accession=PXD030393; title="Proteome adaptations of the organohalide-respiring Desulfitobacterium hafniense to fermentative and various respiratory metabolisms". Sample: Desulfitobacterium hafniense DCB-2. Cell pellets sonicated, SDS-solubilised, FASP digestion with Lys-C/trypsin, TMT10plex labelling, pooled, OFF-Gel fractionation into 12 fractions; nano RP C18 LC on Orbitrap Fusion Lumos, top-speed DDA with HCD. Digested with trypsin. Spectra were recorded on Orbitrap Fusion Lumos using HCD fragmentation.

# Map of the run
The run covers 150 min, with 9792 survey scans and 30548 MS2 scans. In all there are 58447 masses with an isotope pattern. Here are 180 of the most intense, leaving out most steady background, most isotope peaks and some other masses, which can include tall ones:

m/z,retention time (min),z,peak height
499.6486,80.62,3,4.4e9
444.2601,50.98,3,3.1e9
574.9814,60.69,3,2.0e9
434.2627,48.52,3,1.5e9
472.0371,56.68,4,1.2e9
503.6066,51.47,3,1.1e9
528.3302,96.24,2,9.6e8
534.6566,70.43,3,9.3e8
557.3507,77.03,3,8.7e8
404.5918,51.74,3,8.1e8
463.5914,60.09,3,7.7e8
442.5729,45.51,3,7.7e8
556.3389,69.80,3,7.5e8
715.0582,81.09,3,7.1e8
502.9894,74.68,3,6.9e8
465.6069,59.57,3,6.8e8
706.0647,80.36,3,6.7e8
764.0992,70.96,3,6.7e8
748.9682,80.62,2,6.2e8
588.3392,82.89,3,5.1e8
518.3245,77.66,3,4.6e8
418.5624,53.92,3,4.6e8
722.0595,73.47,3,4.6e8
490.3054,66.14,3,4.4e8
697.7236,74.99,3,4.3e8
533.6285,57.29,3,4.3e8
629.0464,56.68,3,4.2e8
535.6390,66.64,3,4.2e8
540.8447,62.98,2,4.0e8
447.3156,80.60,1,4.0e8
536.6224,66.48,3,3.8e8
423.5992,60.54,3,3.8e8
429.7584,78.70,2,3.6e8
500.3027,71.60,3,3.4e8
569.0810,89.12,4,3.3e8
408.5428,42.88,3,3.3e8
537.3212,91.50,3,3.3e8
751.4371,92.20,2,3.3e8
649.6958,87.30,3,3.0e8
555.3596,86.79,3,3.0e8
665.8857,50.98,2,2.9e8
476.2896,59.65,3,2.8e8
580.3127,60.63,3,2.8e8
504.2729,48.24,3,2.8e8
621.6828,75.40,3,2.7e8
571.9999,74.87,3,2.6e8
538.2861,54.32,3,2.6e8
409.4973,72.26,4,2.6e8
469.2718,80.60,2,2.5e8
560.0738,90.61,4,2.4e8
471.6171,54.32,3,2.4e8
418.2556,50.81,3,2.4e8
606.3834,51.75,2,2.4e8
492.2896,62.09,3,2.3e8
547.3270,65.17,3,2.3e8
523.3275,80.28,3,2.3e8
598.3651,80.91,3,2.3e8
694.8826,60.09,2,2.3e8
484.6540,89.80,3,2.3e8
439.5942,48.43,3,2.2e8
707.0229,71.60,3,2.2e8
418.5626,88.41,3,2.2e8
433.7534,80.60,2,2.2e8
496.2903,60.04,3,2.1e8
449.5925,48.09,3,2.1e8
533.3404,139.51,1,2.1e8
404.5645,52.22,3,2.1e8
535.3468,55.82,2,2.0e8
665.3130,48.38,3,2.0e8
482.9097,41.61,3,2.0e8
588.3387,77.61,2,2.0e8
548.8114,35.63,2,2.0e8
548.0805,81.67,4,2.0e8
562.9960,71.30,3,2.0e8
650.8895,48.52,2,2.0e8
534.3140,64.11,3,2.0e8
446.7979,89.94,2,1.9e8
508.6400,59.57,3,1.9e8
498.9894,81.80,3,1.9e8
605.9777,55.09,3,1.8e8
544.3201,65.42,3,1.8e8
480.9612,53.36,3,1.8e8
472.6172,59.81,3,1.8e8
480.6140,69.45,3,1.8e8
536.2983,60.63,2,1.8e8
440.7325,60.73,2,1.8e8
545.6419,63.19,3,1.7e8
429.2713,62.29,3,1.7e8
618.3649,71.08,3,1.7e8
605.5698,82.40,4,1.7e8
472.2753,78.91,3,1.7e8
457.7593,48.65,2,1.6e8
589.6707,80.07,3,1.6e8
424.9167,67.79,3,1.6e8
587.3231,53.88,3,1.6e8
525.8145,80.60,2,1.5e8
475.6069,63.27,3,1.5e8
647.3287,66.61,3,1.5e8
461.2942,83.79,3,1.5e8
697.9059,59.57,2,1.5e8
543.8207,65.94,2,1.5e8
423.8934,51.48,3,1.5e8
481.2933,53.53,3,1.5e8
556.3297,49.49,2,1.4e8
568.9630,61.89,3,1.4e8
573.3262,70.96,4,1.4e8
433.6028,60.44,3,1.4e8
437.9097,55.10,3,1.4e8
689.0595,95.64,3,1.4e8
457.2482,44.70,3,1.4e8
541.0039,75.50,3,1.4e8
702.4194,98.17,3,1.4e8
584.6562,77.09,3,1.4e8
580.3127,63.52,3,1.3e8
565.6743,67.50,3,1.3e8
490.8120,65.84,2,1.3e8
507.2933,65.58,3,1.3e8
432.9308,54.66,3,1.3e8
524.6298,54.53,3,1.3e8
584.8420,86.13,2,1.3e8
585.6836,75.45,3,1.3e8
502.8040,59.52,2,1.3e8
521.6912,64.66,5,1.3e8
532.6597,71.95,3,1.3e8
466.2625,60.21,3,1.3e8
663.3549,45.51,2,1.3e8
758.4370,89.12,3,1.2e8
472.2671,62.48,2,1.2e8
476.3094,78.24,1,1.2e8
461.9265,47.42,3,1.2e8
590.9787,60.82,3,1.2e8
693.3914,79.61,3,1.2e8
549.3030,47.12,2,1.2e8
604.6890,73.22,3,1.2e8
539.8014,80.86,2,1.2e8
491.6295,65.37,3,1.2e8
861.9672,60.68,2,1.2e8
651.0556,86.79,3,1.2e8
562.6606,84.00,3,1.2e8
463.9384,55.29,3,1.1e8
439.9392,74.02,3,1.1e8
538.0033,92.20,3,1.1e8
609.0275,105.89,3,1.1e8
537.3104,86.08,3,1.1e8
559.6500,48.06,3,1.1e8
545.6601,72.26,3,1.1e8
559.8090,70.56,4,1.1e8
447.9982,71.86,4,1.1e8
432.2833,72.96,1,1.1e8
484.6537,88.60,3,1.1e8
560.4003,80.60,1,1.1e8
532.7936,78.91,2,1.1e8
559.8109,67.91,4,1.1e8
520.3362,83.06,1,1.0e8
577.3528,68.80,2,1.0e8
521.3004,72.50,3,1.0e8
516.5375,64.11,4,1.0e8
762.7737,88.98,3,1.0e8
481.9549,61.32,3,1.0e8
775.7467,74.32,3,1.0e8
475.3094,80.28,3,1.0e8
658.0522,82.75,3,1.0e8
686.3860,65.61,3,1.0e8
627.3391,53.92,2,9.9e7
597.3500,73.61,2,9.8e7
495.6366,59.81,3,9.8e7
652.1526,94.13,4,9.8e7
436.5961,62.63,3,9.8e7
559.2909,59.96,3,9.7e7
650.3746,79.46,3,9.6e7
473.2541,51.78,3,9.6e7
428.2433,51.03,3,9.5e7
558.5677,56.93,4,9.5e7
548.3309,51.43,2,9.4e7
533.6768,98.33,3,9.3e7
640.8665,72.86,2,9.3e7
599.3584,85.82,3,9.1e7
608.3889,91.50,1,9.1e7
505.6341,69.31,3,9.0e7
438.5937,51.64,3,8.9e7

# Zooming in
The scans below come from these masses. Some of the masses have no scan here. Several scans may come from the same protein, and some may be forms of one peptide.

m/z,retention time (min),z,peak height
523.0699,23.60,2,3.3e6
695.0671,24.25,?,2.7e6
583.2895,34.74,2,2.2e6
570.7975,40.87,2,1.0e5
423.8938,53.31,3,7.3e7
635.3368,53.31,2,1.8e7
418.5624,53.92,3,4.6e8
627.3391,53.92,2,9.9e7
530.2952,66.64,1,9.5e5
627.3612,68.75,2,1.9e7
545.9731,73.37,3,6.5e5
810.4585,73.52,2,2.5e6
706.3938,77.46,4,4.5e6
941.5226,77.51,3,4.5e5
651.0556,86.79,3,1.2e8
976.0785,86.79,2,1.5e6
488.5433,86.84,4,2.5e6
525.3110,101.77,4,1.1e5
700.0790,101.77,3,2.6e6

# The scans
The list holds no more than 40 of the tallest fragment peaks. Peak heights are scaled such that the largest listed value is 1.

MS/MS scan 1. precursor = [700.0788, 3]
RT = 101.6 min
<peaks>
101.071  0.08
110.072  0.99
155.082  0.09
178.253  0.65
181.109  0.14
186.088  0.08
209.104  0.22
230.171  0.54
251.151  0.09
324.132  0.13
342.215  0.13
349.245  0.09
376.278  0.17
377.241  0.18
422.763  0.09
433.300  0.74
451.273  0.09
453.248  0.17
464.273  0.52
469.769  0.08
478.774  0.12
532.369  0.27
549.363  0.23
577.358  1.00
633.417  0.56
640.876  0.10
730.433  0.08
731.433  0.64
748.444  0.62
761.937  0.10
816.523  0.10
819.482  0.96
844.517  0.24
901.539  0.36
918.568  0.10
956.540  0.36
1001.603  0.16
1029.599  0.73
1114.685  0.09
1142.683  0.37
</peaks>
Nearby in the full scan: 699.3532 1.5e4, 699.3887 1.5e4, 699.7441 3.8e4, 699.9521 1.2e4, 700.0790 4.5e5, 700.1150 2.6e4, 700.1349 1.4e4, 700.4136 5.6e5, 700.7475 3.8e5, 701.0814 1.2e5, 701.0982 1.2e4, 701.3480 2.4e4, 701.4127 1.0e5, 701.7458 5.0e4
Peak assignments:
376.278	y1+
433.300	y2+
532.369	y3+
633.417	y4+
748.444	y5+
819.482	y6+
956.540	y7+
478.774	y7++
377.241	b1+
464.273	b2+
577.358	b3+
731.433	b5+
844.517	b6+
901.539	b7+
1029.599	b8+
1142.683	b9+
730.433	y5-H2O+
469.769	y7-H2O++
349.245	a1+
549.363	a3+
816.523	a6+
1001.603	a8+
1114.685	a9+
155.082	int PG
181.109	int HA-CO
186.088	int GQ
209.104	int HA
251.151	int IH
324.132	int HAD
453.248	int PGLGQ
101.071	immonium Q
110.072	immonium H
230.171	tag ion
Rank 1: [+229.1629]-FSLPGLGQIHADTVGK[+229.1629] (confidence 99%)
From: Hydrogenase (NiFe) small subunit HydA (Dhaf_2743, B8FWF7)

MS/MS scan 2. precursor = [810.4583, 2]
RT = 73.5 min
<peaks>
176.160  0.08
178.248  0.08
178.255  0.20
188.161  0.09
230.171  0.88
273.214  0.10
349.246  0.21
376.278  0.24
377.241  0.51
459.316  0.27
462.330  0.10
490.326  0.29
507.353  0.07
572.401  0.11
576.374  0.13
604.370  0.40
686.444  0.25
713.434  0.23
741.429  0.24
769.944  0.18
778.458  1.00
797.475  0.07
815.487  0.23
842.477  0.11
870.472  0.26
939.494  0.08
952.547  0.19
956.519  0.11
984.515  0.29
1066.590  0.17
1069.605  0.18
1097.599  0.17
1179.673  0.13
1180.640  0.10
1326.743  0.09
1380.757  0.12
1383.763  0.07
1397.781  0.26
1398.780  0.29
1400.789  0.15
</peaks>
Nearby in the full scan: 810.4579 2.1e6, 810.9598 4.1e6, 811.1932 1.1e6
Peak assignments:
376.278	y1+
377.241	b1+
490.326	b2+
604.370	b3+
741.429	b4+
870.472	b5+
984.515	b6+
1097.599	b7+
459.316	y2-CH4SO+
572.401	y3-CH4SO+
686.444	y4-CH4SO+
815.487	y5-CH4SO+
952.547	y6-CH4SO+
1066.590	y7-CH4SO+
1179.673	y8-CH4SO+
1180.640	b8-CH4SO+
349.246	a1+
462.330	a2+
576.374	a3+
713.434	a4+
842.477	a5+
956.519	a6+
1069.605	a7+
778.458	parent-CH4SO++
230.171	tag ion
Rank 1: [+229.1629]-FLNHENLM[+15.9949]K[+229.1629] (confidence 99%)
From: SNARE associated Golgi protein (Dhaf_1150, B8G0Z4)

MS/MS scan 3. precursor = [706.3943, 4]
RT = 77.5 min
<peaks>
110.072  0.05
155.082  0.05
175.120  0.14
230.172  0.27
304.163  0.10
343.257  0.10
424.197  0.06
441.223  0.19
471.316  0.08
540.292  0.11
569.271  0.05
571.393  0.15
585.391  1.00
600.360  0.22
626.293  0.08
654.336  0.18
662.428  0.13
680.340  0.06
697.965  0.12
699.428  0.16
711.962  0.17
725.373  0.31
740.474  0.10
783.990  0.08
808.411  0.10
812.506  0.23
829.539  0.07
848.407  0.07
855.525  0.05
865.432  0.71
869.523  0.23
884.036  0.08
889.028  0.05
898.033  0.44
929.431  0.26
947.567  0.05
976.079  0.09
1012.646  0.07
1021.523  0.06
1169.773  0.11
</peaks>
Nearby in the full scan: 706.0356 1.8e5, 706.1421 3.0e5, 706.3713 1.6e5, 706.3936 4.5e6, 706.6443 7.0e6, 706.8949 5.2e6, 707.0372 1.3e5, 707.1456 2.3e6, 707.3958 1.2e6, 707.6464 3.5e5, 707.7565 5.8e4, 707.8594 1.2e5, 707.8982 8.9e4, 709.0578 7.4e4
Peak assignments:
175.120	y1+
304.163	y2+
441.223	y3+
540.292	y4+
654.336	y5+
725.373	y6+
929.431	y8+
343.257	b1+
471.316	b2+
600.360	b3+
699.428	b4+
812.506	b5+
1169.773	b6+
585.391	b6++
662.428	b8++
711.962	b9++
740.474	b10++
783.990	b11++
869.523	b13++
898.033	b14++
947.567	b15++
976.079	b16++
424.197	y3-NH3+
808.411	y7-CH4SO+
865.432	y8-CH4SO+
1021.523	y10-CH4SO+
889.028	b14-H2O++
155.082	int PG
110.072	immonium H
230.172	tag ion
Rank 1: [+229.1629]-LQEVLK[+229.1629]PGVGSGNGVGM[+15.9949]ANVHER (confidence 99%)
From: histidine kinase (Dhaf_1339, B8G277)

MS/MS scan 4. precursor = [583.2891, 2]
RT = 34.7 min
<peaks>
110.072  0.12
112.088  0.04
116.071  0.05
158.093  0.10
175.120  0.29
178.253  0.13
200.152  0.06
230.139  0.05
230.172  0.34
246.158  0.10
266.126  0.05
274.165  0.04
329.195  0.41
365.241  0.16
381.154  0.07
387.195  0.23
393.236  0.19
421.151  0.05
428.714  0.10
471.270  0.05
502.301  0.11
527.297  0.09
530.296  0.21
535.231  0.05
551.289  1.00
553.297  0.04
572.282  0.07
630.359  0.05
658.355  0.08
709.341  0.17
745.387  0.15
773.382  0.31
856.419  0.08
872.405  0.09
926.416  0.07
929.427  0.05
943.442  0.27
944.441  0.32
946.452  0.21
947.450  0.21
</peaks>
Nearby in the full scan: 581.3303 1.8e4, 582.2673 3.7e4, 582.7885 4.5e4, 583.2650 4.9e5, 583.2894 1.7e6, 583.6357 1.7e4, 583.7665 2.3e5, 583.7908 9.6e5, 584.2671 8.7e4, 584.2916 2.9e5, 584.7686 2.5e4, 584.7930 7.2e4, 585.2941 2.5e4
Peak assignments:
175.120	y1+
246.158	y2+
393.236	b1+
530.296	b2+
658.355	b3+
773.382	b4+
387.195	b4++
158.093	y1-NH3+
329.195	y3-CH4SO+
572.282	y5-CH4SO+
709.341	y6-CH4SO+
856.419	b5-CH4SO+
365.241	a1+
502.301	a2+
630.359	a3+
745.387	a4+
551.289	parent-CH4SO++
381.154	int HQD
110.072	immonium H
112.088	immonium R-NH3
230.172	tag ion
Rank 1: [+229.1629]-YHQDM[+15.9949]AR (confidence 99%)
From: ExsB family protein (Dhaf_1385, B8G2C3)

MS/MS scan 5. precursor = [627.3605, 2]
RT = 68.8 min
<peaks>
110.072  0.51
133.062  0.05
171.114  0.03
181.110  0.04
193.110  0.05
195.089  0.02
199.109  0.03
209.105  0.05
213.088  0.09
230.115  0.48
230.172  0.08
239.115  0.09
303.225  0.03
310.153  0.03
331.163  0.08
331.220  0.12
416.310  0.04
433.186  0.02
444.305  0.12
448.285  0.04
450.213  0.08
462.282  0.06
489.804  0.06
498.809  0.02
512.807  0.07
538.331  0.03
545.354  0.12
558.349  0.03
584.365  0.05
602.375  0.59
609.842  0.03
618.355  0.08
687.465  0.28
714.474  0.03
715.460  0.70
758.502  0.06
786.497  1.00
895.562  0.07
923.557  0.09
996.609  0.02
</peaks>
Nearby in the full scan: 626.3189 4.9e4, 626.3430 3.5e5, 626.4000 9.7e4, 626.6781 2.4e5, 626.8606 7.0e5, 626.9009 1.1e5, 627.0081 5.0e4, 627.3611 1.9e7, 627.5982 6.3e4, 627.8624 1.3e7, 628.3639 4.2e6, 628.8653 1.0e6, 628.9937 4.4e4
Peak assignments:
133.062	y1+
230.115	y2+
331.163	y3+
331.220	b1+
444.305	b2+
545.354	b3+
602.375	b4+
715.460	b5+
786.497	b6+
923.557	b7+
462.282	b7++
512.807	b8++
213.088	y2-NH3+
450.213	y4-H2O+
584.365	b4-H2O+
303.225	a1+
416.310	a2+
687.465	a5+
758.502	a6+
895.562	a7+
618.355	parent-H2O++
171.114	int GI
181.110	int AH-CO
199.109	int TP
209.105	int AH
239.115	int HT
310.153	int AHT
110.072	immonium H
230.172	tag ion
Rank 1: [+229.1629]-TITGIAHTPN (confidence 99%)
From: Aspartokinase (Dhaf_3659, B8FQY9)

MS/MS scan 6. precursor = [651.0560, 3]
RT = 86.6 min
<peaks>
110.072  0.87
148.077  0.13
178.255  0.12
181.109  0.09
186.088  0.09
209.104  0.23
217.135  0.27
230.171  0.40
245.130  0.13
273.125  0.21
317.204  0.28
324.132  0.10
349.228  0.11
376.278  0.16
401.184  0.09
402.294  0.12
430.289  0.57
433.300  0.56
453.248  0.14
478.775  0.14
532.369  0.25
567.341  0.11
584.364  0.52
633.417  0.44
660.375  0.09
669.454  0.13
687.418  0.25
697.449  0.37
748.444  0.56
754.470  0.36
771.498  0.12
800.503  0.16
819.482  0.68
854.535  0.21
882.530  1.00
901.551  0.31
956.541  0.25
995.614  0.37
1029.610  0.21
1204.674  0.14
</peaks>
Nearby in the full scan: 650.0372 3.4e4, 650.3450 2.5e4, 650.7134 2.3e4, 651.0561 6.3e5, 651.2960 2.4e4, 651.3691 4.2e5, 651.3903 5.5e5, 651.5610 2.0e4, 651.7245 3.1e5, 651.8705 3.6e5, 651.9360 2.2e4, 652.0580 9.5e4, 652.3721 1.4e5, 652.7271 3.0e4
Relative to scan 1, the neutral mass is about 147.07 Da lighter. The peaks in common include scan 1's y1+, y2+, y3+, y4+, y5+, y6+, y7+ and y7++. Moved by the same mass: that scan's b2+ to 317.204 (b1+ here), b3+ to 430.289 (b2+ here), b5+ to 584.364 (b4+ here), b6+ to 697.449 (b5+ here), b7+ to 754.470 (b6+ here).
Peak assignments:
376.278	y1+
433.300	y2+
532.369	y3+
633.417	y4+
748.444	y5+
819.482	y6+
956.541	y7+
478.775	y7++
317.204	b1+
430.289	b2+
584.364	b4+
697.449	b5+
754.470	b6+
882.530	b7+
995.614	b8+
402.294	a2+
669.454	a5+
854.535	a7+
181.109	int HA-CO
186.088	int GQ
209.104	int HA
324.132	int HAD
453.248	int PGLGQ
110.072	immonium H
230.171	tag ion
Rank 1: [+229.1629]-SLPGLGQIHADTVGK[+229.1629] (confidence 99%)
From: Hydrogenase (NiFe) small subunit HydA (Dhaf_2743, B8FWF7)

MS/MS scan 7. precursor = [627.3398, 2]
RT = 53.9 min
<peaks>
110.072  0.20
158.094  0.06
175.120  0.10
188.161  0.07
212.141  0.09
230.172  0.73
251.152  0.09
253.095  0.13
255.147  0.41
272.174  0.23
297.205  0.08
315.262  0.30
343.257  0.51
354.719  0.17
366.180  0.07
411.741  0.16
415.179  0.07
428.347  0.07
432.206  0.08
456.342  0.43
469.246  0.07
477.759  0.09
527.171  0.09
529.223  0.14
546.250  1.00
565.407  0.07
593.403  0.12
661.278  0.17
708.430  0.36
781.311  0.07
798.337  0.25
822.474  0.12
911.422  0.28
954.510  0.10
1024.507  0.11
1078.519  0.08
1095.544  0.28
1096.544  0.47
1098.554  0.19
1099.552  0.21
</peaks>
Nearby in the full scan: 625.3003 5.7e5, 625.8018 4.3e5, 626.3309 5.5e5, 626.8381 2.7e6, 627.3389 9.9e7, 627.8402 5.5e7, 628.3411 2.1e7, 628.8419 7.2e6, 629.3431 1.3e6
Peak assignments:
175.120	y1+
272.174	y2+
432.206	y3+
546.250	y4+
661.278	y5+
798.337	y6+
911.422	y7+
343.257	b1+
456.342	b2+
593.403	b3+
708.430	b4+
354.719	b4++
822.474	b5+
411.741	b5++
158.094	y1-NH3+
255.147	y2-NH3+
415.179	y3-NH3+
529.223	y4-NH3+
781.311	y6-NH3+
315.262	a1+
428.347	a2+
565.407	a3+
251.152	int LH
253.095	int HD
366.180	int LHD
527.171	int HDNC[+57.0215]
110.072	immonium H
230.172	tag ion
Rank 1: [+229.1629]-LLHDNC[+57.0215]PR (confidence 99%)
From: Hydrogenase (NiFe) small subunit HydA (Dhaf_2743, B8FWF7)

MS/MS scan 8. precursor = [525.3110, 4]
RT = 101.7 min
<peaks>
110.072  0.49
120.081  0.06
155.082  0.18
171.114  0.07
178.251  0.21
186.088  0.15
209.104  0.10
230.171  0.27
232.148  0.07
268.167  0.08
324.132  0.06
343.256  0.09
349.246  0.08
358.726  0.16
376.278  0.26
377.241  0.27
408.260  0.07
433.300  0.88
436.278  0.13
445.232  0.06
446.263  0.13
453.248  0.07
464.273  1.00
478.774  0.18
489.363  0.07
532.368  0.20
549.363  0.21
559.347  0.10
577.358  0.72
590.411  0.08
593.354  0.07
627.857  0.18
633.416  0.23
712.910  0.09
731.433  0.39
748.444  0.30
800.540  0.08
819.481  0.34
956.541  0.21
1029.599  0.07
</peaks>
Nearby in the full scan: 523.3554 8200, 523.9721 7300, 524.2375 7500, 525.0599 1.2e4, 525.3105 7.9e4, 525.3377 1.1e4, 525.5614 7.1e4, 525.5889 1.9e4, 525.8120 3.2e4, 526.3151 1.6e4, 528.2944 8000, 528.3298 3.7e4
The same neutral mass as scan 1, at another charge and at about the same time. Shared peaks include that scan's y1+, y2+, y3+, y4+, y5+, y6+, y7+ and y7++.
Peak assignments:
376.278	y1+
433.300	y2+
532.368	y3+
633.416	y4+
748.444	y5+
819.481	y6+
956.541	y7+
478.774	y7++
627.857	y10++
712.910	y12++
377.241	b1+
464.273	b2+
577.358	b3+
731.433	b5+
1029.599	b8+
446.263	b2-H2O+
559.347	b3-H2O+
349.246	a1+
436.278	a2+
549.363	a3+
155.082	int PG
171.114	int GL
186.088	int GQ
209.104	int HA
268.167	int LPG
324.132	int HAD
453.248	int PGLGQ
110.072	immonium H
120.081	immonium F
230.171	tag ion
Rank 1: [+229.1629]-FSLPGLGQIHADTVGK[+229.1629] (confidence 99%)
From: Hydrogenase (NiFe) small subunit HydA (Dhaf_2743, B8FWF7)

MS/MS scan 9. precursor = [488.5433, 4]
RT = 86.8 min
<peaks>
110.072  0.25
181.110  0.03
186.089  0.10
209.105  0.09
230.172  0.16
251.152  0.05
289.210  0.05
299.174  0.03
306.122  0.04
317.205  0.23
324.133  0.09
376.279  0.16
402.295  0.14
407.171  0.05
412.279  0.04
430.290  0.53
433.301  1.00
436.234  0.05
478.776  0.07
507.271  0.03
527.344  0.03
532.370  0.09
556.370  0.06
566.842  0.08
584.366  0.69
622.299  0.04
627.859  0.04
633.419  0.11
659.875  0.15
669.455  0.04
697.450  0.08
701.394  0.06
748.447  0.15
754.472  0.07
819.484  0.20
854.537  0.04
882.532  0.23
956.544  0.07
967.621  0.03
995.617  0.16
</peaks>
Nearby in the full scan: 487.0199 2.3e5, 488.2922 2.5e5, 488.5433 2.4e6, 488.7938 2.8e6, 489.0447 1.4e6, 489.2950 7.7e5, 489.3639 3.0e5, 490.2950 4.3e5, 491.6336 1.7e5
The same neutral mass as scan 6, in a different charge state and at about the same time. Recurring here: that scan's y1+, y2+, y3+, y4+, y5+, y6+, y7+ and y7++.
Peak assignments:
376.279	y1+
433.301	y2+
532.370	y3+
633.419	y4+
748.447	y5+
819.484	y6+
956.544	y7+
478.776	y7++
627.859	y10++
317.205	b1+
430.290	b2+
527.344	b3+
584.366	b4+
697.450	b5+
754.472	b6+
882.532	b7+
995.617	b8+
566.842	b9++
659.875	b11++
412.279	b2-H2O+
701.394	b12-H2O++
289.210	a1+
402.295	a2+
556.370	a4+
669.455	a5+
854.537	a7+
967.621	a8+
181.110	int HA-CO
186.089	int GQ
209.105	int HA
251.152	int IH
299.174	int LGQ
324.133	int HAD
436.234	int GQIH
110.072	immonium H
230.172	tag ion
Rank 1: [+229.1629]-SLPGLGQIHADTVGK[+229.1629] (confidence 99%)
From: Hydrogenase (NiFe) small subunit HydA (Dhaf_2743, B8FWF7)

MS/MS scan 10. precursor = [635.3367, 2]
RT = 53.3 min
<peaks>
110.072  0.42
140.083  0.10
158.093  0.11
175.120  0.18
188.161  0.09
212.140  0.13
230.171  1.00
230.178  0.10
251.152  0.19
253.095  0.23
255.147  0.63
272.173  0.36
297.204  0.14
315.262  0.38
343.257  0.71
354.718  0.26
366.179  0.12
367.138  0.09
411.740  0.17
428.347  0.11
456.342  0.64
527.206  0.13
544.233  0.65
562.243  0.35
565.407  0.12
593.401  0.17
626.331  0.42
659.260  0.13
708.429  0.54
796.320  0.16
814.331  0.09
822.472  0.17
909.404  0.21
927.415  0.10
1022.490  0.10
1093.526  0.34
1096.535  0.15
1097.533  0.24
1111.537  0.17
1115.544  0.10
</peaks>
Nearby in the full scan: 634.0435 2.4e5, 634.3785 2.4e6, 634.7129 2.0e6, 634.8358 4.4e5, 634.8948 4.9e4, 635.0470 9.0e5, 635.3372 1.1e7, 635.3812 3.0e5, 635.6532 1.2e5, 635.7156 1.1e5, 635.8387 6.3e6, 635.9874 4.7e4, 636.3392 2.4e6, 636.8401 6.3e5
Relative to scan 7, the neutral mass is about 15.99 Da heavier. Shared peaks include scan 7's b1+, b2+, b3+, b4+, b4++, b5+, b5++ and y1+. Moved by the same mass: scan 7's y4+ to 562.243, y6+ to 814.331, y7+ to 927.415.
Peak assignments:
175.120	y1+
562.243	y4+
814.331	y6+
927.415	y7+
343.257	b1+
456.342	b2+
593.401	b3+
708.429	b4+
354.718	b4++
822.472	b5+
411.740	b5++
158.093	y1-NH3+
544.233	y4-H2O+
659.260	y5-H2O+
796.320	y6-H2O+
909.404	y7-H2O+
315.262	a1+
428.347	a2+
565.407	a3+
626.331	parent-H2O++
251.152	int LH
253.095	int HD
366.179	int LHD
367.138	int HDN
110.072	immonium H
230.171	tag ion
Rank 1: [+229.1629]-LLHDNC[+57.0215]P[+15.9949]R (confidence 85%); or other (confidence 15%)
From: Hydrogenase (NiFe) small subunit HydA (Dhaf_2743, B8FWF7)

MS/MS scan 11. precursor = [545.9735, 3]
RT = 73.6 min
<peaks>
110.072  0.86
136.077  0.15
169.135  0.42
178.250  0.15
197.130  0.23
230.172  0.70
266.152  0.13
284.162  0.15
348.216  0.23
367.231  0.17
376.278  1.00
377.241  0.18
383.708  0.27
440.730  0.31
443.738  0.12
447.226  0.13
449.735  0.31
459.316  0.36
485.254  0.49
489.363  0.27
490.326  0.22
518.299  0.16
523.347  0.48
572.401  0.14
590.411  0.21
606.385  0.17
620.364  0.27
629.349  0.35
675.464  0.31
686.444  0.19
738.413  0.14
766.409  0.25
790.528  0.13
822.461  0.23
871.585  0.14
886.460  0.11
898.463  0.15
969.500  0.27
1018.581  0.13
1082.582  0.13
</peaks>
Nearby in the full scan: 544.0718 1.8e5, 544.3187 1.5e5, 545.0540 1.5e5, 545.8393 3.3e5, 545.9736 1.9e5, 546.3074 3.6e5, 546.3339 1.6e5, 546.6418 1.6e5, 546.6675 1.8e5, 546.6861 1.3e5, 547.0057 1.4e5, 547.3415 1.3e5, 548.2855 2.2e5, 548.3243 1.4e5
Peak assignments: -
Rank 1: unassigned

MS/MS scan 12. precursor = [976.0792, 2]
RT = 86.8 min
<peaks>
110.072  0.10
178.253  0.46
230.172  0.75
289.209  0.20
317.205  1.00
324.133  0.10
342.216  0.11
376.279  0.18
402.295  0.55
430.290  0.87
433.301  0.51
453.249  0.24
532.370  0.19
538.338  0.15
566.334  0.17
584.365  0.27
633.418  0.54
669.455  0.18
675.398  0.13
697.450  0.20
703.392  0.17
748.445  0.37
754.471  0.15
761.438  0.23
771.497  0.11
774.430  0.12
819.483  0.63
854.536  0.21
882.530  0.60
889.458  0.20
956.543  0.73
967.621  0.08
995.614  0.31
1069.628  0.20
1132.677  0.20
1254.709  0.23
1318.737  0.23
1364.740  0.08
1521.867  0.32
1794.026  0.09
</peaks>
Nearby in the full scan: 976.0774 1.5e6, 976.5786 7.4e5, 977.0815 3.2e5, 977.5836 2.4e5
Same neutral mass as scan 9, in a different charge state and at about the same time. Shared peaks include that scan's b8+, y1+, y2+, y3+, y4+, y5+, y6+ and y7+.
Peak assignments:
376.279	y1+
433.301	y2+
532.370	y3+
633.418	y4+
748.445	y5+
819.483	y6+
956.543	y7+
1069.628	y8+
1254.709	y10+
1521.867	y13+
761.438	y13++
317.205	b1+
430.290	b2+
584.365	b4+
697.450	b5+
754.471	b6+
882.530	b7+
995.614	b8+
1132.677	b9+
1318.737	b11+
675.398	y11-H2O++
289.209	a1+
402.295	a2+
669.455	a5+
854.536	a7+
967.621	a8+
324.133	int HAD
453.249	int PGLGQ
566.334	int PGLGQI
110.072	immonium H
230.172	tag ion
Rank 1: [+229.1629]-SLPGLGQIHADTVGK[+229.1629] (confidence 99%)
From: Hydrogenase (NiFe) small subunit HydA (Dhaf_2743, B8FWF7)

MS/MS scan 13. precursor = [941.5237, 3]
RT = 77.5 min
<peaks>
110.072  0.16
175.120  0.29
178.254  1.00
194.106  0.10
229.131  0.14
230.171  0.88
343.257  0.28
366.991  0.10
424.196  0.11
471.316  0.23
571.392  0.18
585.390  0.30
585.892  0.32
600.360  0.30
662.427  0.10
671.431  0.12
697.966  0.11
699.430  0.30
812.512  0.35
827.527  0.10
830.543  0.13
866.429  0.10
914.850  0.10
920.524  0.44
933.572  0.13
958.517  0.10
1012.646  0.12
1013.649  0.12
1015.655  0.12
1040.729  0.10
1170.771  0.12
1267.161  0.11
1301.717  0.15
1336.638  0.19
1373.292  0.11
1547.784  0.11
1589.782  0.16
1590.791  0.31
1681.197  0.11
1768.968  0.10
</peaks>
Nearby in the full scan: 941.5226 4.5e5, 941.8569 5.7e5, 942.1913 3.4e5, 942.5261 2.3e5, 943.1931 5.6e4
The same neutral mass as scan 3, at another charge and at about the same time. Shared peaks include scan 3's b1+, b2+, b3+, b4+, b5+, b6++, b8++ and y1+.
Peak assignments:
175.120	y1+
343.257	b1+
471.316	b2+
600.360	b3+
699.430	b4+
812.512	b5+
585.390	b6++
662.427	b8++
424.196	y3-NH3+
1336.638	y14-CH4SO+
1589.782	y17-CH4SO+
671.431	a4+
110.072	immonium H
230.171	tag ion
585.892	b6++ M+1
Rank 1: [+229.1629]-LQEVLK[+229.1629]PGVGSGNGVGM[+15.9949]ANVHER (confidence 90%)
From: histidine kinase (Dhaf_1339, B8G277)

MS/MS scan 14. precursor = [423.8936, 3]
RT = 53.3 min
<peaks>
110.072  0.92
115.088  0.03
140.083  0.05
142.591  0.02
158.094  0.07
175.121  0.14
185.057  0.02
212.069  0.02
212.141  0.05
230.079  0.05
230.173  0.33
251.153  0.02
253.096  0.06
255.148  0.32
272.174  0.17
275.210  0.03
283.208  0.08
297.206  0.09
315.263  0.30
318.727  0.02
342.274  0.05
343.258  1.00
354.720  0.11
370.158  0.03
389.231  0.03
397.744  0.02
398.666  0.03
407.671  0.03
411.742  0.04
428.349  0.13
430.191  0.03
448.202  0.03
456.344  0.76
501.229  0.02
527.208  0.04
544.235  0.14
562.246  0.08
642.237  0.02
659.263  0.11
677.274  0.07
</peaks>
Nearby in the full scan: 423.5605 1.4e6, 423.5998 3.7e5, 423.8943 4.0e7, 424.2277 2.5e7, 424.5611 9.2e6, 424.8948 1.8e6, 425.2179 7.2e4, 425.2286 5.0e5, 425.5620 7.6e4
The same neutral mass as scan 10, in a different charge state and at about the same time. Shared peaks include scan 10's b1+, b2+, b4++, b5++, y1+ and y4+.
Peak assignments:
175.121	y1+
448.202	y3+
562.246	y4+
677.274	y5+
407.671	y6++
343.258	b1+
456.344	b2+
297.206	b3++
354.720	b4++
411.742	b5++
158.094	y1-NH3+
430.191	y3-H2O+
544.235	y4-H2O+
659.263	y5-H2O+
398.666	y6-H2O++
315.263	a1+
428.349	a2+
230.079	int DN
251.153	int LH
253.096	int HD
110.072	immonium H
230.173	tag ion
Rank 1: [+229.1629]-LLHDNC[+57.0215]P[+15.9949]R (confidence 85%); or other (confidence 15%)
From: Hydrogenase (NiFe) small subunit HydA (Dhaf_2743, B8FWF7)

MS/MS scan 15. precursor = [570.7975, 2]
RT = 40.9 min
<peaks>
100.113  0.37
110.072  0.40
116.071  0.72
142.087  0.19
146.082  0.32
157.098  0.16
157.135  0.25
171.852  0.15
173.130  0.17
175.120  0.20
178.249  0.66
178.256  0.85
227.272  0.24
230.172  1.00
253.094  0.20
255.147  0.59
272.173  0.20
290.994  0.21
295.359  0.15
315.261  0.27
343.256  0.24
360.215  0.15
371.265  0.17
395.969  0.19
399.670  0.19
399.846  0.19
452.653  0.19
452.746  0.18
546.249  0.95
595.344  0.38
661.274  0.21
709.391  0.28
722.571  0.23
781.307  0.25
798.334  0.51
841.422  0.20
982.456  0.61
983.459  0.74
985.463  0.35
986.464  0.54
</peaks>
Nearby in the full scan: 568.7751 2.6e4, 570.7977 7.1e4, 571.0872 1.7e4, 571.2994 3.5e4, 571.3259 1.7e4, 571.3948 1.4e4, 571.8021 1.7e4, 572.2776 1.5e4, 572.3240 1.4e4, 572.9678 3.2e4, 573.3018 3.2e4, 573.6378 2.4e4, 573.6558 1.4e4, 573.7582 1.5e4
Against scan 7, the neutral mass is about 113.08 Da lighter. Recurring here: that scan's b1+, y1+, y2+, y4+, y5+ and y6+. Shifted by that mass: that scan's b4+ to 595.344 (b3+ here), b5+ to 709.391 (b4+ here).
Peak assignments:
175.120	y1+
272.173	y2+
546.249	y4+
661.274	y5+
798.334	y6+
399.670	y6++
343.256	b1+
595.344	b3+
709.391	b4+
255.147	y2-NH3+
781.307	y6-NH3+
315.261	a1+
110.072	immonium H
230.172	tag ion
Rank 1: [+229.1629]-LHDNC[+57.0215]PR (confidence 99%)
From: Hydrogenase (NiFe) small subunit HydA (Dhaf_2743, B8FWF7)

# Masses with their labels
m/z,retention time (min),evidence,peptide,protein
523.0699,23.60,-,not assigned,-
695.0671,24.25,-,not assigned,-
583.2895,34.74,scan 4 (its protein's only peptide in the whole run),[+229.1629]-YHQDM[+15.9949]AR,ExsB family protein (B8G2C3) (rests on one peptide)
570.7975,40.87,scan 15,[+229.1629]-LHDNC[+57.0215]PR,Hydrogenase (NiFe) small subunit HydA (B8FWF7)
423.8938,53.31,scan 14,[+229.1629]-LLHDNC[+57.0215]P[+15.9949]R,Hydrogenase (NiFe) small subunit HydA (B8FWF7)
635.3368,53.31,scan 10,[+229.1629]-LLHDNC[+57.0215]P[+15.9949]R,Hydrogenase (NiFe) small subunit HydA (B8FWF7)
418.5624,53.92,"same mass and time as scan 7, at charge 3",[+229.1629]-LLHDNC[+57.0215]PR,Hydrogenase (NiFe) small subunit HydA (B8FWF7)
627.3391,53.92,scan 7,[+229.1629]-LLHDNC[+57.0215]PR,Hydrogenase (NiFe) small subunit HydA (B8FWF7)
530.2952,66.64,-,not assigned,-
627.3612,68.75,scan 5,[+229.1629]-TITGIAHTPN,Aspartokinase (B8FQY9)
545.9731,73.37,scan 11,not assigned,-
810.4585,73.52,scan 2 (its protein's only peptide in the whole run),[+229.1629]-FLNHENLM[+15.9949]K[+229.1629],SNARE associated Golgi protein (B8G0Z4) (rests on one peptide)
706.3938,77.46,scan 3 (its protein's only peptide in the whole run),[+229.1629]-LQEVLK[+229.1629]PGVGSGNGVGM[+15.9949]ANVHER,histidine kinase (B8G277) (rests on one peptide)
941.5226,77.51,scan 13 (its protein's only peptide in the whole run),[+229.1629]-LQEVLK[+229.1629]PGVGSGNGVGM[+15.9949]ANVHER,histidine kinase (B8G277) (rests on one peptide)
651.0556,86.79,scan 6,[+229.1629]-SLPGLGQIHADTVGK[+229.1629],Hydrogenase (NiFe) small subunit HydA (B8FWF7)
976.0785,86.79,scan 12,[+229.1629]-SLPGLGQIHADTVGK[+229.1629],Hydrogenase (NiFe) small subunit HydA (B8FWF7)
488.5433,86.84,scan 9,[+229.1629]-SLPGLGQIHADTVGK[+229.1629],Hydrogenase (NiFe) small subunit HydA (B8FWF7)
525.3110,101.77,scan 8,[+229.1629]-FSLPGLGQIHADTVGK[+229.1629],Hydrogenase (NiFe) small subunit HydA (B8FWF7)
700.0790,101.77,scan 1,[+229.1629]-FSLPGLGQIHADTVGK[+229.1629],Hydrogenase (NiFe) small subunit HydA (B8FWF7)

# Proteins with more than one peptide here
- Scans 1, 6, 7, 8, 9, 10, 12, 14 and 15: 4 peptides of Hydrogenase (NiFe) small subunit HydA (Dhaf_2743, B8FWF7). These scans cover residues 228-235 and 313-328 of its 362 residues.